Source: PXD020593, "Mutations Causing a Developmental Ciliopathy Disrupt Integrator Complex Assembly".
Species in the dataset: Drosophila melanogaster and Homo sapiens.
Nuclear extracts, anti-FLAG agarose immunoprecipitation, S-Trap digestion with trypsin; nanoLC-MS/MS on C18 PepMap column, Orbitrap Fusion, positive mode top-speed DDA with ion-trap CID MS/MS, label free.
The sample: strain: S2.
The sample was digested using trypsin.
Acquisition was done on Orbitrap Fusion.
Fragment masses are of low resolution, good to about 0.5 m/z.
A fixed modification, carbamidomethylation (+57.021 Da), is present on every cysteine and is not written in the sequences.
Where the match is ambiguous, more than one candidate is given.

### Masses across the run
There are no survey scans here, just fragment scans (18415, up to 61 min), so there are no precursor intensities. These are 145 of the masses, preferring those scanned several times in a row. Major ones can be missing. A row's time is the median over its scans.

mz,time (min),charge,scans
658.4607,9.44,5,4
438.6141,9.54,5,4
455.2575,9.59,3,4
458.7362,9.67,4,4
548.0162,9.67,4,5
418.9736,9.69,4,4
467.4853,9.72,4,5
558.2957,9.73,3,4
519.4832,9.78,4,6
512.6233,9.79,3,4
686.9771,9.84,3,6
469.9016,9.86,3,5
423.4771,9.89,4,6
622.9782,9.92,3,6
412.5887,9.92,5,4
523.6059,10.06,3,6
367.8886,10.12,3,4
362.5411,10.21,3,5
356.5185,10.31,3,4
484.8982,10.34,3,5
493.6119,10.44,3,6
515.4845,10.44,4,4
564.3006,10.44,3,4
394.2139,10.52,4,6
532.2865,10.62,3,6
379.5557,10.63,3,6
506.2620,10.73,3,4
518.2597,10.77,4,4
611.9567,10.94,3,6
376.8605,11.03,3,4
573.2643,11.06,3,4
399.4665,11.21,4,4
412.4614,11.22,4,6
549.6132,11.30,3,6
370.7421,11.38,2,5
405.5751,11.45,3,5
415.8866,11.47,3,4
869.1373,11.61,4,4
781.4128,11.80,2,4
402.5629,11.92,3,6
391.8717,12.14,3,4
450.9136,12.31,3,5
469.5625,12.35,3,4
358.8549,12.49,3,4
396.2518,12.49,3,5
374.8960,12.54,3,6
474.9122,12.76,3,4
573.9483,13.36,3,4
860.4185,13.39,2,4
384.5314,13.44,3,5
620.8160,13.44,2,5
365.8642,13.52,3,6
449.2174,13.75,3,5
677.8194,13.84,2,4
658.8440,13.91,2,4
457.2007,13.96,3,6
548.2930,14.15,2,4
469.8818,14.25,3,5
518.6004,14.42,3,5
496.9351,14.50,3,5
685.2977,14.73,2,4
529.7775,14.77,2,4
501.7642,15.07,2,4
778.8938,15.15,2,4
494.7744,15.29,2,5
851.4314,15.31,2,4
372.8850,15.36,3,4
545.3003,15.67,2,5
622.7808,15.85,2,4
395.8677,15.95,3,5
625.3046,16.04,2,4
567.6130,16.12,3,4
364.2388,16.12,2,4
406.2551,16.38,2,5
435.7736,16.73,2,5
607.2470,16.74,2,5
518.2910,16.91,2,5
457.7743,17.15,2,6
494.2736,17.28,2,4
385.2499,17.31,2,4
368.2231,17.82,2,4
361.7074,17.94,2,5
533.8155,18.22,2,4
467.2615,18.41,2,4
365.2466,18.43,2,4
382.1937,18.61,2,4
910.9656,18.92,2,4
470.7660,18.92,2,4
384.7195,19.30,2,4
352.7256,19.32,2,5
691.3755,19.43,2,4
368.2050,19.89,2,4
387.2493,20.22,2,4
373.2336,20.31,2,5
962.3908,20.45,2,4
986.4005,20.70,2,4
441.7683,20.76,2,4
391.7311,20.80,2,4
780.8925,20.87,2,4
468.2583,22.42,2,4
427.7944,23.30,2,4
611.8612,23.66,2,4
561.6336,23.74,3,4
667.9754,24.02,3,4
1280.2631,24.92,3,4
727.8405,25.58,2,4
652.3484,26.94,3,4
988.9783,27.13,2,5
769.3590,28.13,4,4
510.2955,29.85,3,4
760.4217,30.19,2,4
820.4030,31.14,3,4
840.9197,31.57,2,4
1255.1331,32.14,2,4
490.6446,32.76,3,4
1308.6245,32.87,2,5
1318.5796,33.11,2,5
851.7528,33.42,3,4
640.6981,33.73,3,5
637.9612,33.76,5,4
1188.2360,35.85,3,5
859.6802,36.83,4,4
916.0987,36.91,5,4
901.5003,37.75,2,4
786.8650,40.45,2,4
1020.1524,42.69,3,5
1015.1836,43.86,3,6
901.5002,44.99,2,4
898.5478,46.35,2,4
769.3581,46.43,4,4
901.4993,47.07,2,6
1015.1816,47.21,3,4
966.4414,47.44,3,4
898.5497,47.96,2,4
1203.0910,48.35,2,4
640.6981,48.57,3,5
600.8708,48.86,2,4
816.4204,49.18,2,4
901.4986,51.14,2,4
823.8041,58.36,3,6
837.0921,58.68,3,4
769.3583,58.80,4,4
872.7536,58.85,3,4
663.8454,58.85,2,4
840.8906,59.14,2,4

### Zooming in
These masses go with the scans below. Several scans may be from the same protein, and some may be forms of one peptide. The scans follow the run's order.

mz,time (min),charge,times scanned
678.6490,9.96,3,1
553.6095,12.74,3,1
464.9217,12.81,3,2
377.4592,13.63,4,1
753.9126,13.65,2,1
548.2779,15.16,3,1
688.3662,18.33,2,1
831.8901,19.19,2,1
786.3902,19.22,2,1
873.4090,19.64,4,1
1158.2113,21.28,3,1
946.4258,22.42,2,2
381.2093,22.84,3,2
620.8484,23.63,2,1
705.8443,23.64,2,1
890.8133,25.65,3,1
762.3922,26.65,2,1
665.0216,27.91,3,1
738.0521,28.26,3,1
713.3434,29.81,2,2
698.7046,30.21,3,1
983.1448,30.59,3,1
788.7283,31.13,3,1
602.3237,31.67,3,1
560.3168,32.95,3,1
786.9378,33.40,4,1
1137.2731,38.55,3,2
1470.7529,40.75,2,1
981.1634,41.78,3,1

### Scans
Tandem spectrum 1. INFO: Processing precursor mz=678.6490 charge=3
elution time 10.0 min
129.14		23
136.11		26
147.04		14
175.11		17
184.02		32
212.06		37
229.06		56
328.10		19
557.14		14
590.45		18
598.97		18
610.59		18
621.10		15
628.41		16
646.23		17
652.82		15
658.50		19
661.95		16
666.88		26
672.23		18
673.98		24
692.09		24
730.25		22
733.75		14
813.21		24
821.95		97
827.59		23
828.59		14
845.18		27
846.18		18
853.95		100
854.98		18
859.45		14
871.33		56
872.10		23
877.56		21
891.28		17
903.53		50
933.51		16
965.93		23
Assignments: immonium Y at 136.11, y1 at 175.11, b2-NH3 at 212.06, b2 at 229.06, b3 at 328.10, b12-H2O^2 at 598.97, y5 at 621.10, b14^2 at 672.23, y6 at 692.09, y17^2 at 853.95, y9-H2O at 859.45, y9 at 877.56, y18^2 at 903.53
Likeliest peptide: NNVGNRPGQGYGGAANNAM(+15.99)R
Reliability: fairly high, 90%
Source protein: U6 snRNA-associated Sm-like protein LSm4 (CG5356, Q9VKW8)

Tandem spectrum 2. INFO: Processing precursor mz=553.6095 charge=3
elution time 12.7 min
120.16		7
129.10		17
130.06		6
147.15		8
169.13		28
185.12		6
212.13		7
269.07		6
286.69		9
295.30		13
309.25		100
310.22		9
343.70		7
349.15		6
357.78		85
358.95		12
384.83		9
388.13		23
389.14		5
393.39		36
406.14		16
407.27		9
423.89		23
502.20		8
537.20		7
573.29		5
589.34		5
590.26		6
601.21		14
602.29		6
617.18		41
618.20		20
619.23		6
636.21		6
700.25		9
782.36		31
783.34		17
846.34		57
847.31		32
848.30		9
Assignments: y1-H2O at 129.10, y1 at 147.15, b2 at 269.07, b5^2 at 309.25, b6^2 at 357.78, b3-H2O at 388.13, b3-H2O iso1 at 389.14, b3 at 406.14, y8^2 at 423.89, b5 at 617.18, b5 iso1 at 618.20, y8 at 846.34, y8 iso1 at 847.31
Likeliest peptide: HMHPNPVPGEM(+15.99)AVVK
Reliability: fairly high, 90%
Source protein: RNA helicase (fs(1)Yb, A0A075BHV8)

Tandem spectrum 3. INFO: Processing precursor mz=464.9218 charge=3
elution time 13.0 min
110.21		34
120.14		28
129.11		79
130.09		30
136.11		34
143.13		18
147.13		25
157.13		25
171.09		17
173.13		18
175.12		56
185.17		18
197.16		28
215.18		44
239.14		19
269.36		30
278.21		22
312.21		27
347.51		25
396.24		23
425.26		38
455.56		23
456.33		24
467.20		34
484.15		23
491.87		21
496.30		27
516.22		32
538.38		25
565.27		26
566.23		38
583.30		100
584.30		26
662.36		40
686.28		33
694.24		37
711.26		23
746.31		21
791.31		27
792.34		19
Assignments: immonium H at 110.21, immonium F at 120.14, y1-H2O at 157.13, y1 at 175.12, y2 at 312.21, y3 at 425.26, y8^2 at 455.56, b4-NH3 at 467.20, b4 at 484.15, y4 at 496.30, b5-H2O or y5-H2O at 565.27, y5 or b5 at 583.30, y6 at 711.26
Likeliest peptide: QFHAVVQSAIHR
Reliability: high, 99%
Source protein: RNA helicase (fs(1)Yb, A0A075BHV8)

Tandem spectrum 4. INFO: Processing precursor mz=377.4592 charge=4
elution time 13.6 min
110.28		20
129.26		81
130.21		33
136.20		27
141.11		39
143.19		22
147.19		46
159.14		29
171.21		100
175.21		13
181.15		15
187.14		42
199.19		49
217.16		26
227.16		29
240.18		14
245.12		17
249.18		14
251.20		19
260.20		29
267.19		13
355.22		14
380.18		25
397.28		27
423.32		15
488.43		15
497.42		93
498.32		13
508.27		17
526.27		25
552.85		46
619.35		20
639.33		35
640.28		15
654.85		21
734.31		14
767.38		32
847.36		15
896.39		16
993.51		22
Assignments: y1 at 147.19, a2 at 171.21, b2-H2O at 181.15, b2 or y3^2 at 199.19, y2 at 260.20, y3-NH3 at 380.18, y3 at 397.28, y8-H2O^2 at 488.43, y8^2 at 497.42, y4-H2O at 508.27, y4 at 526.27, y9-H2O^2 at 552.85, y10^2 at 619.35, y5 at 639.33, y5 iso1 at 640.28, y11^2 at 654.85, y6 at 767.38, y7 at 896.39, y8 at 993.51
Likeliest peptide: VVADEPEKIEHLK
Reliability: high, 99%
Source protein: RNA helicase (fs(1)Yb, A0A075BHV8)

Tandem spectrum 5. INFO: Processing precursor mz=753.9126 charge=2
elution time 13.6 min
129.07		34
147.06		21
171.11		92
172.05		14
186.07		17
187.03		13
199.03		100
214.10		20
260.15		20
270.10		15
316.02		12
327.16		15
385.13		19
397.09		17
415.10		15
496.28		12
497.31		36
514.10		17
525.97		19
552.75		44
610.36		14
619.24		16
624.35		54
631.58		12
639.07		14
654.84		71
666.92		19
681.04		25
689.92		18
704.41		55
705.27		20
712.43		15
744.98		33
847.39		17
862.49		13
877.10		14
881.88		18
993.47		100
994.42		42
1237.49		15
Same neutral mass as scan 4, in a different charge state and at about the same time. Recurring here: that scan's y1, y2, y3, y8, y8^2, y10^2 and y11^2.
Assignments: y1-H2O at 129.07, y1 at 147.06, a2 at 171.11, b2 at 199.03, y2 at 260.15, b3 at 270.10, b4 at 385.13, y3 at 397.09, b5-H2O at 496.28, y8^2 at 497.31, b5 at 514.10, y9-H2O^2 at 552.75, y10-H2O^2 at 610.36, y10^2 at 619.24, b11^2 at 624.35, y11^2 at 654.84, b12^2 at 681.04, y12^2 at 704.41, parent-H2O^2 at 744.98, y8 at 993.47, y8 iso1 at 994.42, y10 at 1237.49
Likeliest peptide: VVADEPEKIEHLK
Reliability: high, 99%
Source protein: RNA helicase (fs(1)Yb, A0A075BHV8)

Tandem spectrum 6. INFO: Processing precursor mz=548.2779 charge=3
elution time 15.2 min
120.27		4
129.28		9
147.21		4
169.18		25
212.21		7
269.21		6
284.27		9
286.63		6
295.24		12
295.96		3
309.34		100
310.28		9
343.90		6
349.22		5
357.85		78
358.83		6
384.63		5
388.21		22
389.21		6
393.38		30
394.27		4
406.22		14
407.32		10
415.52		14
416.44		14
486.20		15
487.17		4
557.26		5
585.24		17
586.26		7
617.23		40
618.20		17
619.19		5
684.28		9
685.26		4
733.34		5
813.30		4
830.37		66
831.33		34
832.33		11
Relative to scan 2, this peptide measures about 15.99 Da lighter. The peaks in common include scan 2's b2, b3, b5, b5^2, b6^2 and y1. Shifted by that mass, divided by the ion's charge: that scan's y8 to 830.37, y8^2 to 415.52.
Assignments: y1 at 147.21, b2 at 269.21, b5^2 at 309.34, b6^2 at 357.85, b3-H2O at 388.21, b3-H2O iso1 at 389.21, b3 at 406.22, y8^2 at 415.52, b5 at 617.23, b5 iso1 at 618.20, y7 at 733.34, b7 at 813.30, y8 at 830.37, y8 iso1 at 831.33
Likeliest peptide: HMHPNPVPGEMAVVK
Reliability: high, 99%
Source protein: RNA helicase (fs(1)Yb, A0A075BHV8)

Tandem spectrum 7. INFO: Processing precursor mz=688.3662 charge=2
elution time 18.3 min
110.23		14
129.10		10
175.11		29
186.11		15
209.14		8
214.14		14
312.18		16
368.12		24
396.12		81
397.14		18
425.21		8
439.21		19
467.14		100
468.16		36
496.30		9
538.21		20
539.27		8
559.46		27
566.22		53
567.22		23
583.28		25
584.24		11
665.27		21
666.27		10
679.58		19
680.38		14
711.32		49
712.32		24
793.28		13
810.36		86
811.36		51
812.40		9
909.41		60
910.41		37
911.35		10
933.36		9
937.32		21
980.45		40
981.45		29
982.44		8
Against scan 3, this peptide measures about 17.03 Da lighter. Shared peaks include scan 3's y1, y2, y3, y4 and y6. Shifted by that mass: that scan's b4 to 467.14.
Assignments: y1 at 175.11, y2 at 312.18, a3 at 368.12, b3 at 396.12, b3 iso1 at 397.14, y3 at 425.21, a4 at 439.21, b4 at 467.14, b4 iso1 at 468.16, y4 at 496.30, a5 at 538.21, y10^2 at 559.46, b5 at 566.22, b5 iso1 at 567.22, y5 at 583.28, y5 iso1 at 584.24, b6 at 665.27, b6 iso1 at 666.27, parent-H2O^2 at 679.58, y6 at 711.32, y6 iso1 at 712.32, b7 at 793.28, y7 at 810.36, y7 iso1 at 811.36, y8 at 909.41, y8 iso1 at 910.41, b9-H2O at 933.36, y9 at 980.45, y9 iso1 at 981.45
Likeliest peptide: (-17.03)-QFHAVVQSAIHR
Reliability: high, 99%
Source protein: RNA helicase (fs(1)Yb, A0A075BHV8)

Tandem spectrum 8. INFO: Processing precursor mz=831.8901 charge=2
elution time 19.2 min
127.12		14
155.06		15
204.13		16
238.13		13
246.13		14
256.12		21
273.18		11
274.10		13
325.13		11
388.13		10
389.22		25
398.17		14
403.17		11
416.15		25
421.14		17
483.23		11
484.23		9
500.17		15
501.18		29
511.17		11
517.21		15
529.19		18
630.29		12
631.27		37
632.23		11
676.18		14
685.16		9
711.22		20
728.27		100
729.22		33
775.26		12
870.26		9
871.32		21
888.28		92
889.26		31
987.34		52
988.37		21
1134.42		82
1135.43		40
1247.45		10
Assignments: a2 at 127.12, b2 at 155.06, y2 at 204.13, b3-H2O at 238.13, b3 at 256.12, a4 at 388.13, y4 at 389.22, b4-H2O at 398.17, b4 at 416.15, y5-NH3 at 500.17, a5 at 501.18, b5-H2O at 511.17, y5 at 517.21, b5 at 529.19, y6 at 631.27, y6 iso1 at 632.23, b6 at 676.18, y7-NH3 at 711.22, y7 at 728.27, y7 iso1 at 729.22, b7 at 775.26, y8-NH3 at 871.32, y8 at 888.28, y8 iso1 at 889.26, y9 at 987.34, y9 iso1 at 988.37, y10 at 1134.42, y10 iso1 at 1135.43, y11 at 1247.45
Likeliest peptide: GPTCIFVCPNQGQGK
Reliability: high, 99%
Source protein: RNA helicase (fs(1)Yb, A0A075BHV8)

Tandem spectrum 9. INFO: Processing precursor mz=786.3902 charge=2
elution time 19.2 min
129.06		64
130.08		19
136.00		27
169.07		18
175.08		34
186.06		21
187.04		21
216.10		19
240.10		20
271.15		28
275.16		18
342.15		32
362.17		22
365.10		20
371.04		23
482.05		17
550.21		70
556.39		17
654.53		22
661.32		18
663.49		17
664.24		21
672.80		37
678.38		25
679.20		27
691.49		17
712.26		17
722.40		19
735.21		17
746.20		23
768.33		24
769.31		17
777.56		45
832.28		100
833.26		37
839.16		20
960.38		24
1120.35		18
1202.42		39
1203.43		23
Assignments: y1 at 175.08, a3 at 186.06, b4 at 271.15, a5 at 342.15, y4 at 550.21, y5-NH3 at 661.32, y5 at 678.38, a9 at 712.26, b9-H2O at 722.40, y6 at 735.21, parent-H2O^2 at 777.56, y7 at 832.28, y7 iso1 at 833.26, y8 at 960.38, y11 at 1202.42, y11 iso1 at 1203.43
Likeliest peptide: GGVGVGGQQPGQPFMR
Reliability: high, 99%
Source protein: Mediator of RNA polymerase II transcription subunit 15 (MED15, Q9Y149)

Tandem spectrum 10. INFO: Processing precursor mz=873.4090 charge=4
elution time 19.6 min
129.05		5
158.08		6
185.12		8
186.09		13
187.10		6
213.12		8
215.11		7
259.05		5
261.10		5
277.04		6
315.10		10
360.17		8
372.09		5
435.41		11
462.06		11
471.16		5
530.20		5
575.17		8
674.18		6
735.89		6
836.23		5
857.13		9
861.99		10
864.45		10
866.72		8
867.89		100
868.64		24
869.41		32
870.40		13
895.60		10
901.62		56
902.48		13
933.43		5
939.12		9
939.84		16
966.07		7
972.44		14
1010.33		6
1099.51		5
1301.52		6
Assignments: b2 at 186.09, b3 at 315.10, y7^2 at 435.41, b4 at 462.06, y4 at 530.20, b5 at 575.17, b6 at 674.18, y13^2 at 735.89, y22-H2O^3 or y22-NH3^3 at 861.99, y15^2 at 864.45, y22^3 at 867.89, y7 at 869.41, y23^3 at 901.62, y24^3 at 939.12, y25^3 at 972.44, y9 at 1099.51
Likeliest peptide: NAEM(+15.99)LVITPCDEENEKEGKGETEPEIVQQR via the M+2 peak
Reliability: medium, 65%
Lower-ranked matches: NAEM(+15.99)LVITPCDEEN(+0.98)EKEGKGETEPEIVQQR via the M+1 peak - very low, 25%
Source protein: RNA helicase (fs(1)Yb, A0A075BHV8)

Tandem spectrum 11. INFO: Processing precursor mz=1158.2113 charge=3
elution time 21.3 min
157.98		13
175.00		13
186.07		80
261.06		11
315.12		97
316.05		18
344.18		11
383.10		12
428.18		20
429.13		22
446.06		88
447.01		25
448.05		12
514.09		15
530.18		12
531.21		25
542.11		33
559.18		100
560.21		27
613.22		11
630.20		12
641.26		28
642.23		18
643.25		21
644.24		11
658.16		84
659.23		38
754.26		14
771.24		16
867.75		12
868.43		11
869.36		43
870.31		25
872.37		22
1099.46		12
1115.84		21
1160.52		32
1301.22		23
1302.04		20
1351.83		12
Assignments: a2 or y1-NH3 at 157.98, y1 at 175.00, b2 at 186.07, b3 at 315.12, b4-NH3 at 429.13, b4 at 446.06, b4 iso1 at 447.01, y4 at 530.18, a5 at 531.21, b5-NH3 at 542.11, b5 at 559.18, b5 iso1 at 560.21, a6 at 630.20, b6-NH3 at 641.26, y5 at 643.25, y5 iso1 at 644.24, b6 at 658.16, b6 iso1 at 659.23, b7-NH3 or y6-H2O at 754.26, b7 at 771.24, y22^3 at 867.75, y7 at 869.36, y7 iso1 at 870.31, b8 at 872.37, y9 at 1099.46, y22^2 at 1301.22, y23^2 at 1351.83
Likeliest peptide: NAEMLVITPCDEENEKEGKGETEPEIVQQR
Reliability: fairly high, 90%
Source protein: RNA helicase (fs(1)Yb, A0A075BHV8)

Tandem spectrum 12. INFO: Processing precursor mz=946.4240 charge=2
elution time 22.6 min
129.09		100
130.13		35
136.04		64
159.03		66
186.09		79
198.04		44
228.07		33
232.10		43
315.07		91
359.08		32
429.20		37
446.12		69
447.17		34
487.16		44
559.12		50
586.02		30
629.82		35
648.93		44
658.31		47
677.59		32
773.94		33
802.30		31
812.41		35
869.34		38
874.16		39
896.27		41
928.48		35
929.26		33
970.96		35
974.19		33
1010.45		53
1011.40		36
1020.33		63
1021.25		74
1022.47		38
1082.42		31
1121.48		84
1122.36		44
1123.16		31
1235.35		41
Relative to scan 11, the neutral mass is about 1580.78 Da lighter. Recurring here: that scan's b2, b3, b4, b5 and b6.
Assignments: y1-H2O at 129.09, b2 at 186.09, b3 at 315.07, b4 at 446.12, b5 at 559.12, b6 at 658.31, y8 at 1020.33, y9 at 1121.48, y9 iso1 at 1122.36
Likeliest peptide: NAEMLVITPCDEENEK
Reliability: fairly high, 90%
Source protein: RNA helicase (fs(1)Yb, A0A075BHV8)

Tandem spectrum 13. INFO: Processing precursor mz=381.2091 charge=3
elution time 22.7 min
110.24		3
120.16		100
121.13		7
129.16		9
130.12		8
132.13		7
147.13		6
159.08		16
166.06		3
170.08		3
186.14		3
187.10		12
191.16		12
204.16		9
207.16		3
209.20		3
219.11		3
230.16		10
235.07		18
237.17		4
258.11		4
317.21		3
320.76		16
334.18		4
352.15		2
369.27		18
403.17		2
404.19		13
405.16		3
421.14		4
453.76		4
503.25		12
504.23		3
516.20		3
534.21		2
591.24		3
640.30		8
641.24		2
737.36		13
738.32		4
Assignments: immonium F at 120.16, y1 at 147.13, immonium W at 159.08, y2-H2O at 186.14, y2-NH3 at 187.10, a2 at 191.16, y2 at 204.16, b2 at 219.11, y3 at 317.21, y6^2 at 320.76, y7^2 at 369.27, y4 at 404.19, y5 at 503.25, y5 iso1 at 504.23, y6 at 640.30, y6 iso1 at 641.24, y7 at 737.36
Likeliest peptide: FAWPHVSLGK
Reliability: high, 99%
Source protein: RNA helicase (fs(1)Yb, A0A075BHV8)

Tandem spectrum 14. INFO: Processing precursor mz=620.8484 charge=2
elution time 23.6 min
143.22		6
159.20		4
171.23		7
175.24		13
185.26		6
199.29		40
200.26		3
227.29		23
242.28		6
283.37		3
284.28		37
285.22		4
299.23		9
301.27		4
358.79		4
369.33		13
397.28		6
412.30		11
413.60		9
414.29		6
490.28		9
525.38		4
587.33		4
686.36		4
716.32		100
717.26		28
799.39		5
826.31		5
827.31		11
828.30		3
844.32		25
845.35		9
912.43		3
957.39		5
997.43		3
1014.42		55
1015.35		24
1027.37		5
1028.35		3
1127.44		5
Assignments: y1 at 175.24, a2 at 199.29, b2 at 227.29, b3 at 284.28, y5-H2O^2 at 301.27, y6^2 at 358.79, a4 at 369.33, b4 at 397.28, y7-H2O^2 at 413.60, y4 at 490.28, b5 at 525.38, y6 at 716.32, y6 iso1 at 717.26, y7-H2O at 826.31, y7-NH3 at 827.31, y7-NH3 iso1 at 828.30, y7 at 844.32, y7 iso1 at 845.35, y8 at 957.39, y9-NH3 at 997.43, y9 at 1014.42, y9 iso1 at 1015.35, y10 at 1127.44
Likeliest peptide: ILGLQPESLDR
Reliability: high, 99%
Source protein: RNA helicase (fs(1)Yb, A0A075BHV8)

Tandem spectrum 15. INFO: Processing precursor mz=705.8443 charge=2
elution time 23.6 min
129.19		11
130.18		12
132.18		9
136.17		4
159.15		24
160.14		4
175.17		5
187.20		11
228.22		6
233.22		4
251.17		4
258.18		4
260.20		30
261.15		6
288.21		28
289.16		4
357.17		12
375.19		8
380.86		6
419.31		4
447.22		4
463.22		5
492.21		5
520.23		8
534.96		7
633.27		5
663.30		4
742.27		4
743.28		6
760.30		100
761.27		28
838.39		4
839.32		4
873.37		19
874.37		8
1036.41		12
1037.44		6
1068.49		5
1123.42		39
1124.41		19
Assignments: immonium Y at 136.17, immonium W at 159.15, y1 at 175.17, a2 at 260.20, b2 at 288.21, b3-H2O at 357.17, b3 at 375.19, y6^2 at 380.86, y3 at 463.22, b4-H2O at 520.23, b5-H2O at 633.27, y5 at 663.30, y6-H2O at 742.27, y6-NH3 at 743.28, y6 at 760.30, y6 iso1 at 761.27, y7 at 873.37, y7 iso1 at 874.37, y8 at 1036.41, y8 iso1 at 1037.44, y9 at 1123.42, y9 iso1 at 1124.41
Likeliest peptide: TWSYLPTVCQR
Reliability: high, 99%
Source protein: RNA helicase (fs(1)Yb, A0A075BHV8)

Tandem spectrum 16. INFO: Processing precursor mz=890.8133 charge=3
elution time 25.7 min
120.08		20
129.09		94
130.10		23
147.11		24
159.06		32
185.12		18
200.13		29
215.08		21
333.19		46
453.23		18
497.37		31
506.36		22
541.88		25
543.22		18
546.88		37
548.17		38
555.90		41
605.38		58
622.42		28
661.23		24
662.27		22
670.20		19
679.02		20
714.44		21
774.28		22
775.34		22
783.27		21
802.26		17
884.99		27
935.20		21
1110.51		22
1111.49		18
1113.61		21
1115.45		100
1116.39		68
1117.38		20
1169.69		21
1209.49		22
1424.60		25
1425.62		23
Assignments: immonium F at 120.08, y1-H2O at 129.09, y1 at 147.11, immonium W at 159.06, b2 at 185.12, y2 at 333.19, b10^2 at 506.36, b5 at 543.22, b11^2 at 555.90, b12^2 at 605.38, y10^2 or b6-H2O at 622.42, b13-H2O^2 or b13-NH3^2 at 670.20, b13^2 at 679.02, b14^2 at 714.44, y6 at 802.26, parent-H2O^3 at 884.99, b18^2 at 935.20, b11 at 1110.51, b11 iso1 at 1111.49, y9 at 1115.45, y9 iso1 at 1116.39, b22^2 at 1169.69, b12 at 1209.49
Likeliest peptide: SPTTRPVGQSVVFAKPTDLENIWK
Reliability: fairly high, 90%
Source protein: a variant or close relative of RNA helicase (fs(1)Yb, A0A075BHV8)

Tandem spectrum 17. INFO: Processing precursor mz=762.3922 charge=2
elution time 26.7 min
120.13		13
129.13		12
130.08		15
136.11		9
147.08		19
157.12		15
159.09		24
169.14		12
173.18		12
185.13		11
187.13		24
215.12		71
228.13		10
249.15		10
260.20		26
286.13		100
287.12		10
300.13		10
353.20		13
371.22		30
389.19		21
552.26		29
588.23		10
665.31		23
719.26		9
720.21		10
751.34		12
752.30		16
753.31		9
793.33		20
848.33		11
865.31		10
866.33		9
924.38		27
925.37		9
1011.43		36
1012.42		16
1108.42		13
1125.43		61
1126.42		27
Assignments: y1-H2O at 129.13, y1-NH3 at 130.08, immonium Y at 136.11, y1 at 147.08, a2 at 187.13, b2 at 215.12, y2 at 260.20, b3 at 286.13, a4 or y3-H2O at 371.22, y3 at 389.19, y4 at 552.26, y5 at 665.31, y6 at 793.33, y7 at 924.38, y7 iso1 at 925.37, y8 at 1011.43, y8 iso1 at 1012.42, y9 at 1125.43, y9 iso1 at 1126.42
Likeliest peptide: VDALNSMQLYEIK
Reliability: high, 99%
Source protein: RNA helicase (fs(1)Yb, A0A075BHV8)

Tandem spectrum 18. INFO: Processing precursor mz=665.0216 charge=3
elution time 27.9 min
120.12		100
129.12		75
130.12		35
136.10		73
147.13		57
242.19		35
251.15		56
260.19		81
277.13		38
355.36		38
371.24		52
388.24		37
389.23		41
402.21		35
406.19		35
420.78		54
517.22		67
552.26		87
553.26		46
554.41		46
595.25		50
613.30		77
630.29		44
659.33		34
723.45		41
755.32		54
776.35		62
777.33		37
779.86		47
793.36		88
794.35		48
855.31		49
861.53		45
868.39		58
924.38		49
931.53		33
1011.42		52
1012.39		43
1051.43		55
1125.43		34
Relative to scan 17, the neutral mass is about 469.27 Da heavier. Recurring here: scan 17's y1, y2, y3, y4, y6, y7, y8 and y9. Moved by the same mass: scan 17's b3 to 755.32 (b7 here).
Assignments: immonium Y at 136.10, y1 at 147.13, y2 at 260.19, y3 at 389.23, y4 at 552.26, parent-H2O^3 at 659.33, b7 at 755.32, y6 at 793.36, y6 iso1 at 794.35, b8 at 868.39, y7 at 924.38, y16^2 at 931.53, y8 at 1011.42, y8 iso1 at 1012.39, y9 at 1125.43
Likeliest peptide: MPLKVDALNSMQLYEIK
Reliability: high, 99%
Source protein: RNA helicase (fs(1)Yb, A0A075BHV8)

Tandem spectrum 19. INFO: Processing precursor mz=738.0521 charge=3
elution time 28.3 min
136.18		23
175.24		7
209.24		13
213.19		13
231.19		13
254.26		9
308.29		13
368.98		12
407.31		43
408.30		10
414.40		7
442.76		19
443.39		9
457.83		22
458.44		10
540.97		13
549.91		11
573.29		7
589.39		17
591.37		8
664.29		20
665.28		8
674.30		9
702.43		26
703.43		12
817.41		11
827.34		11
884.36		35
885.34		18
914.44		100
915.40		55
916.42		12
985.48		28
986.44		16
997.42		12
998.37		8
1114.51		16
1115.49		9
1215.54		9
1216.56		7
Assignments: immonium Y at 136.18, y1 at 175.24, b2 at 209.24, b3 at 308.29, b4 at 407.31, b4 iso1 at 408.30, b7^2 at 414.40, b8^2 at 442.76, y8^2 at 457.83, b10-H2O^2 at 540.97, b10^2 at 549.91, y5 at 589.39, b6 at 664.29, b6 iso1 at 665.28, y6 at 702.43, y6 iso1 at 703.43, y7 at 817.41, b7 at 827.34, b8 at 884.36, b8 iso1 at 885.34, y8 at 914.44, y8 iso1 at 915.40, y9 at 985.48, y9 iso1 at 986.44, b9 at 997.42, b9 iso1 at 998.37, y10 at 1114.51, y10 iso1 at 1115.49, y11 at 1215.54, y11 iso1 at 1216.56
Likeliest peptide: HAVVPCYGLTEAPDISTIIR
Reliability: high, 99%
Source protein: RNA helicase (fs(1)Yb, A0A075BHV8)

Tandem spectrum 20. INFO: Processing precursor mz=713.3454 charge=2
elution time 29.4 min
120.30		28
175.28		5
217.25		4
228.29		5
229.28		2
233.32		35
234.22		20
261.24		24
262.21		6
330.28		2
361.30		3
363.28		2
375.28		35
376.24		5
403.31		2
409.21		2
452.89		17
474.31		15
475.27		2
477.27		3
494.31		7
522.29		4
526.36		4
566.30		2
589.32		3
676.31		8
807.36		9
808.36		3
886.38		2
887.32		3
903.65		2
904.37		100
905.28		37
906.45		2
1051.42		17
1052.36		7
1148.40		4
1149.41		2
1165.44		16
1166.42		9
Assignments: y1 at 175.28, a2 at 233.32, b2 at 261.24, y3 at 361.30, b3 at 375.28, b3 iso1 at 376.24, y8^2 at 452.89, y4 at 474.31, y4 iso1 at 475.27, a4 at 494.31, b4 at 522.29, y9^2 at 526.36, y5 at 589.32, y6 at 676.31, y7 at 807.36, y7 iso1 at 808.36, y8-H2O at 886.38, y8-NH3 at 887.32, y8 at 904.37, y8 iso1 at 905.28, y9 at 1051.42, y9 iso1 at 1052.36, y10-NH3 at 1148.40, y10-NH3 iso1 at 1149.41, y10 at 1165.44, y10 iso1 at 1166.42
Likeliest peptide: FLNFPMSDLGER
Reliability: high, 99%
Source protein: RNA helicase (fs(1)Yb, A0A075BHV8)

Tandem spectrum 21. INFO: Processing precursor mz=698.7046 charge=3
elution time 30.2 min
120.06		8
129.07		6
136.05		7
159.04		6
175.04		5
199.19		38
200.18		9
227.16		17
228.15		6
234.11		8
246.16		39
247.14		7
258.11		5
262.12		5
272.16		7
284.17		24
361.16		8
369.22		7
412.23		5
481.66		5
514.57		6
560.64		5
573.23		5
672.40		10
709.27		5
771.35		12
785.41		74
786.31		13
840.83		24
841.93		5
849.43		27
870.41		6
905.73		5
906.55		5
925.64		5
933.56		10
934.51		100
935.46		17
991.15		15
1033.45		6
Relative to scan 14, this peptide measures about 853.41 Da heavier. Shared peaks include scan 14's b2, b3 and y1. Moved by the same mass, divided by the ion's charge: scan 14's y6^2 to 785.41 (y13^2 here).
Assignments: immonium W at 159.04, y1 at 175.04, a2 at 199.19, b2 at 227.16, y2 at 246.16, b3 at 284.17, y3 at 361.16, a4 at 369.22, y5 at 573.23, y11^2 at 672.40, y13^2 at 785.41, y14-H2O^2 or y14-NH3^2 at 840.83, y14^2 at 849.43, b9-H2O at 933.56, y16^2 at 934.51, y17^2 at 991.15
Likeliest peptide: ILGLQPESLDRIWPDDAR
Reliability: high, 99%
Source protein: RNA helicase (fs(1)Yb, A0A075BHV8)

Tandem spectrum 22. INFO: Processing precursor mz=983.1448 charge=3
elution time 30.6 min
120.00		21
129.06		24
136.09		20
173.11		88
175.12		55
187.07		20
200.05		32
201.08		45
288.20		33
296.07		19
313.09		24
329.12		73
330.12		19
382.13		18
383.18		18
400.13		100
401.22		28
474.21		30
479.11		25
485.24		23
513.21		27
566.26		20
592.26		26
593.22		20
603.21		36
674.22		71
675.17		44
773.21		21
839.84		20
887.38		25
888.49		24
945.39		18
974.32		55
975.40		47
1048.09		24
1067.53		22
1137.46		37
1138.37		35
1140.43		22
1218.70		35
Assignments: immonium Y at 136.09, a2 at 173.11, y1 at 175.12, b2 at 201.08, y2 at 288.20, b3 at 329.12, b4-H2O at 382.13, b4 at 400.13, b4 iso1 at 401.22, y3 at 474.21, a5 at 485.24, b5 at 513.21, y4 at 603.21, y5 at 674.22, y6 at 773.21, y7 at 887.38, y8 at 974.32, y9 at 1137.46, y19^2 at 1140.43
Likeliest peptide: SLQAIGVNAHICVSEACYSNVAEWLR
Reliability: high, 99%
Source protein: RNA helicase (fs(1)Yb, A0A075BHV8)

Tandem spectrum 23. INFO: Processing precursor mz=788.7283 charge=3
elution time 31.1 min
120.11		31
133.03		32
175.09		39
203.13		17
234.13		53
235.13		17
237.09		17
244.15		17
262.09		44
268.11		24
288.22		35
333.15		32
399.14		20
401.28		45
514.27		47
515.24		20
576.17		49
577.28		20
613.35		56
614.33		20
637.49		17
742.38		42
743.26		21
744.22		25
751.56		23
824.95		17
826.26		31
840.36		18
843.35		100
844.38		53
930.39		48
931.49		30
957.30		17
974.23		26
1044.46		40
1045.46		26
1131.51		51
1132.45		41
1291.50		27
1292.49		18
Assignments: immonium F at 120.11, y1 at 175.09, a2 at 234.13, b2-H2O at 244.15, b2 at 262.09, y2 at 288.22, b3 at 333.15, y3 at 401.28, y4 at 514.27, y4 iso1 at 515.24, b5 at 576.17, b5 iso1 at 577.28, y5 at 613.35, y5 iso1 at 614.33, y11-H2O^2 at 637.49, y6 at 742.38, y6 iso1 at 743.26, b7 at 744.22, b8-NH3 or y7-NH3 at 826.26, y7 or b8 at 843.35, y8 at 930.39, y8 iso1 at 931.49, b9-NH3 at 957.30, b9 at 974.23, y9 at 1044.46, y9 iso1 at 1045.46, y10 at 1131.51, y10 iso1 at 1132.45, y11 at 1291.50, y11 iso1 at 1292.49
Likeliest peptide: NFANEPAVMVCSNSTEVLLLR
Reliability: high, 99%
Source protein: RNA helicase (fs(1)Yb, A0A075BHV8)

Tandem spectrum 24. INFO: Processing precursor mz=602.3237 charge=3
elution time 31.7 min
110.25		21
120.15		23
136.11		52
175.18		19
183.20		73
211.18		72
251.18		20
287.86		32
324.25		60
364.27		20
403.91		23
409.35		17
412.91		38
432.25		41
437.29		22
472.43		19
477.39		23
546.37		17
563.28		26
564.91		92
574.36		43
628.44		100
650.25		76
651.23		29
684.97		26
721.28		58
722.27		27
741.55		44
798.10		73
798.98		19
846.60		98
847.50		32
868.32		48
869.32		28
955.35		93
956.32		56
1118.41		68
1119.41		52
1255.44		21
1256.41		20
Assignments: immonium F at 120.15, immonium Y at 136.11, y1 at 175.18, a2 at 183.20, b2 at 211.18, b3 at 324.25, a4 at 409.35, y3 at 432.25, b4 at 437.29, y4 at 563.28, y14^3 at 564.91, y10^2 at 628.44, y5 at 650.25, y5 iso1 at 651.23, y11^2 at 684.97, y6 at 721.28, y6 iso1 at 722.27, y12^2 at 741.55, y13^2 at 798.10, y14^2 at 846.60, y7 at 868.32, y7 iso1 at 869.32, y8 at 955.35, y8 iso1 at 956.32, y9 at 1118.41, y9 iso1 at 1119.41, y10 at 1255.44, y10 iso1 at 1256.41
Likeliest peptide: IPLLIHYSFASMWAR
Reliability: high, 99%
Source protein: RNA helicase (fs(1)Yb, A0A075BHV8)

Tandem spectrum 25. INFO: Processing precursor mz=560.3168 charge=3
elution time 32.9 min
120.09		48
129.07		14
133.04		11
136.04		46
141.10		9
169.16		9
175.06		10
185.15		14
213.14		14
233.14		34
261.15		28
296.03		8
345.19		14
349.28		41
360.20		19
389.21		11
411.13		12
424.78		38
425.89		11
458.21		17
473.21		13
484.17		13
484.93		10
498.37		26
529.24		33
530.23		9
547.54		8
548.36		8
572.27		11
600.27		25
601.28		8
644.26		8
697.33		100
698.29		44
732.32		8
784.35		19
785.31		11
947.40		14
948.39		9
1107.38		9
Assignments: immonium F at 120.09, immonium Y at 136.04, y1 at 175.06, a2 at 233.14, b2 at 261.15, y3 at 345.19, y7^2 at 349.28, b3 at 360.20, y4 at 458.21, b4 at 473.21, y5 at 529.24, y5 iso1 at 530.23, b5 at 572.27, y6 at 600.27, y6 iso1 at 601.28, y7 at 697.33, y7 iso1 at 698.29, b6 at 732.32, y8 at 784.35, y8 iso1 at 785.31, y9 at 947.40, y9 iso1 at 948.39, y10 at 1107.38
Likeliest peptide: FLVLVCYSPAALAVR
Reliability: high, 99%
Source protein: RNA helicase (fs(1)Yb, A0A075BHV8)

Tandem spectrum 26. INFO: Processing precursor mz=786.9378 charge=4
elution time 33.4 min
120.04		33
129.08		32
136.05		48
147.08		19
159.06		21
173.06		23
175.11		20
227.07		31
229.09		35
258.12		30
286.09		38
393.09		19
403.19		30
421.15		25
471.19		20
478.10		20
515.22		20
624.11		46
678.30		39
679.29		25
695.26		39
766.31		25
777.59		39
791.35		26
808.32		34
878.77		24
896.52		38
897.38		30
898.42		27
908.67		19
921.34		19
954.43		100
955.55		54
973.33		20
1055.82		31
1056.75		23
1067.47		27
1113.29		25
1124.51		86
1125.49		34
Assignments: immonium F at 120.04, y1-H2O at 129.08, y1 at 147.08, b9^2 at 471.19, y6 at 624.11, y7 at 695.26, b14^2 at 766.31, y8-NH3 at 791.35, y8 at 808.32, b16^2 at 878.77, y9 at 921.34, y19^2 or y28^3 at 973.33, b20^2 at 1055.82
Likeliest peptide: KVAEVATQLFITNDKPNIAGLILAGSADFK
Reliability: fairly high, 90%
Source protein: Eukaryotic peptide chain release factor subunit 1 (eRF1, Q9VPH7)

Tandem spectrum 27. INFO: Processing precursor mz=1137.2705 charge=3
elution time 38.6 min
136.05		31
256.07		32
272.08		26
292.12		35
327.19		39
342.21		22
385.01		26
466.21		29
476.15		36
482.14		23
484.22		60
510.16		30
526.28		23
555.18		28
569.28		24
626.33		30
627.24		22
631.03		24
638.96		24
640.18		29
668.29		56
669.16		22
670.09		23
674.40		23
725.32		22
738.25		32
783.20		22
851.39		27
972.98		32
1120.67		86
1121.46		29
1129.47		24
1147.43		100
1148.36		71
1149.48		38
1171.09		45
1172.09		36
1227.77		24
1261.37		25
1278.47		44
Assignments: b3 at 256.07, b5-H2O at 466.21, b5 at 484.22, b6 at 555.18, y12^2 or a7 at 640.18, b7 at 668.29, b7 iso1 at 669.16, b8 at 725.32, y19^2 at 972.98, y22^2 at 1120.67, b23^2 at 1129.47, y23^2 at 1171.09, y24^2 or b25-H2O^2 at 1227.77, y25^2 at 1278.47
Likeliest peptide: AALVEALGETLTPVVSVAIHGTQITTDSLSTDAK via the M+1 peak
Reliability: medium, 75%
Lower-ranked matches: something unlisted - very low, 25%
Source protein: Transcription initiation factor TFIID subunit 2 (Taf2, Q24325), if the peptide is right

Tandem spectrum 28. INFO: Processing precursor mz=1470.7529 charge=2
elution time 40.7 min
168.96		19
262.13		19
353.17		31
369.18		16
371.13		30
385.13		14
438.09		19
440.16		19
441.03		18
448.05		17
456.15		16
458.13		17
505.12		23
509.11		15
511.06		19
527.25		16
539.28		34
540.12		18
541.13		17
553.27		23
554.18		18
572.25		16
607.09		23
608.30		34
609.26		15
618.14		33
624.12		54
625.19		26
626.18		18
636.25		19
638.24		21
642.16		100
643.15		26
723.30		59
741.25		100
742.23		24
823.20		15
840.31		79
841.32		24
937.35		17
Assignments: y2 at 262.13, b4 at 371.13, y3 at 448.05, b5 at 458.13, y4 at 505.12, y5 at 618.14, b7-H2O at 624.12, b7-H2O iso1 at 625.19, b7 at 642.16, b7 iso1 at 643.15, b8-H2O at 723.30, b8 at 741.25, b8 iso1 at 742.23, b9 at 840.31, b9 iso1 at 841.32, y8 or b10 at 937.35
Likeliest peptide: DSPASLAVVPFSAVGITYNNYGVLGWSR
Reliability: fairly high, 90%
Source protein: RNA helicase (fs(1)Yb, A0A075BHV8)

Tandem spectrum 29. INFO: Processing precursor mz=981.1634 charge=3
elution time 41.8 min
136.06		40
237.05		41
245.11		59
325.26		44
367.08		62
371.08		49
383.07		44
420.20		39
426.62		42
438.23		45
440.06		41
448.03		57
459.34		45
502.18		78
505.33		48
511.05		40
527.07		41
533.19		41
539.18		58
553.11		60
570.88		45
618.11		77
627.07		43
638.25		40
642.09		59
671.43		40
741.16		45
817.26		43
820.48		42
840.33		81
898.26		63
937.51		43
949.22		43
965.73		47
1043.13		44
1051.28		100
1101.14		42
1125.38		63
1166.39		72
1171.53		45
Assignments: immonium Y at 136.06, b4 at 371.08, y3 at 448.03, y4 at 505.33, y5 at 618.11, b7 at 642.09, b14^2 at 671.43, b8 at 741.16, b9 at 840.33, y8 or b10 at 937.51, y19^2 at 1051.28, y20^2 at 1101.14, y10 at 1166.39, b12 at 1171.53
Likeliest peptide: DSPASLAVVPFSAVGITYNN(+0.98)YGVLGWSR
Reliability: very low, 20%
Lower-ranked matches: DSPASLAVVPFSAVGITYN(+0.98)NYGVLGWSR - very low, 15%; something unlisted - medium, 65%
Source protein: RNA helicase (fs(1)Yb, A0A075BHV8), if the peptide is right

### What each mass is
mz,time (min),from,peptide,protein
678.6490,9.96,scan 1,NNVGNRPGQGYGGAANNAM(+15.99)R,U6 snRNA-associated Sm-like protein LSm4 (Q9VKW8)
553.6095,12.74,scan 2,HMHPNPVPGEM(+15.99)AVVK,fs(1)Yb
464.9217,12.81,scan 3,QFHAVVQSAIHR,fs(1)Yb
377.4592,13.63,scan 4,VVADEPEKIEHLK,fs(1)Yb
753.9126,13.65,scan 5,VVADEPEKIEHLK,fs(1)Yb
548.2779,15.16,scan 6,HMHPNPVPGEMAVVK,fs(1)Yb
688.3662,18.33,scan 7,(-17.03)-QFHAVVQSAIHR,fs(1)Yb
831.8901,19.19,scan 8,GPTCIFVCPNQGQGK,fs(1)Yb
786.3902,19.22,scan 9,GGVGVGGQQPGQPFMR,MED15
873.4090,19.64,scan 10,NAEM(+15.99)LVITPCDEENEKEGKGETEPEIVQQR via the M+2 peak (uncertain),fs(1)Yb
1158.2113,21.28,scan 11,NAEMLVITPCDEENEKEGKGETEPEIVQQR,fs(1)Yb
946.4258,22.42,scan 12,NAEMLVITPCDEENEK,fs(1)Yb
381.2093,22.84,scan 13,FAWPHVSLGK,fs(1)Yb
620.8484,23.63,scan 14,ILGLQPESLDR,fs(1)Yb
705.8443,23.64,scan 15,TWSYLPTVCQR,fs(1)Yb
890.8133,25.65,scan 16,SPTTRPVGQSVVFAKPTDLENIWK,a variant or close relative of fs(1)Yb
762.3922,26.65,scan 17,VDALNSMQLYEIK,fs(1)Yb
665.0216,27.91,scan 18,MPLKVDALNSMQLYEIK,fs(1)Yb
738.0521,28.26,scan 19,HAVVPCYGLTEAPDISTIIR,fs(1)Yb
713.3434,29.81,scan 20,FLNFPMSDLGER,fs(1)Yb
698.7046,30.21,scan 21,ILGLQPESLDRIWPDDAR,fs(1)Yb
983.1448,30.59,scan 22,SLQAIGVNAHICVSEACYSNVAEWLR,fs(1)Yb
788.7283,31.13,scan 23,NFANEPAVMVCSNSTEVLLLR,fs(1)Yb
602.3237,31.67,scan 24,IPLLIHYSFASMWAR,fs(1)Yb
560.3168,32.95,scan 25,FLVLVCYSPAALAVR,fs(1)Yb
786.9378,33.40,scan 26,KVAEVATQLFITNDKPNIAGLILAGSADFK,eRF1
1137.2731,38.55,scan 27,AALVEALGETLTPVVSVAIHGTQITTDSLSTDAK via the M+1 peak (uncertain),"Taf2, if the peptide is right"
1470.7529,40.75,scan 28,DSPASLAVVPFSAVGITYNNYGVLGWSR,fs(1)Yb
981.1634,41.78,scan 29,DSPASLAVVPFSAVGITYNN(+0.98)YGVLGWSR (only a guess),"fs(1)Yb, if the peptide is right"

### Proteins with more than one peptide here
- Scans 2, 3, 4, 5, 6, 7, 8, 10, 11, 12, 13, 14, 15, 16, 17, 18, 19, 20, 21, 22, 23, 24, 25 and 28: 20 peptides of RNA helicase (fs(1)Yb, A0A075BHV8) or of its close relatives. Scan 29 may belong here too.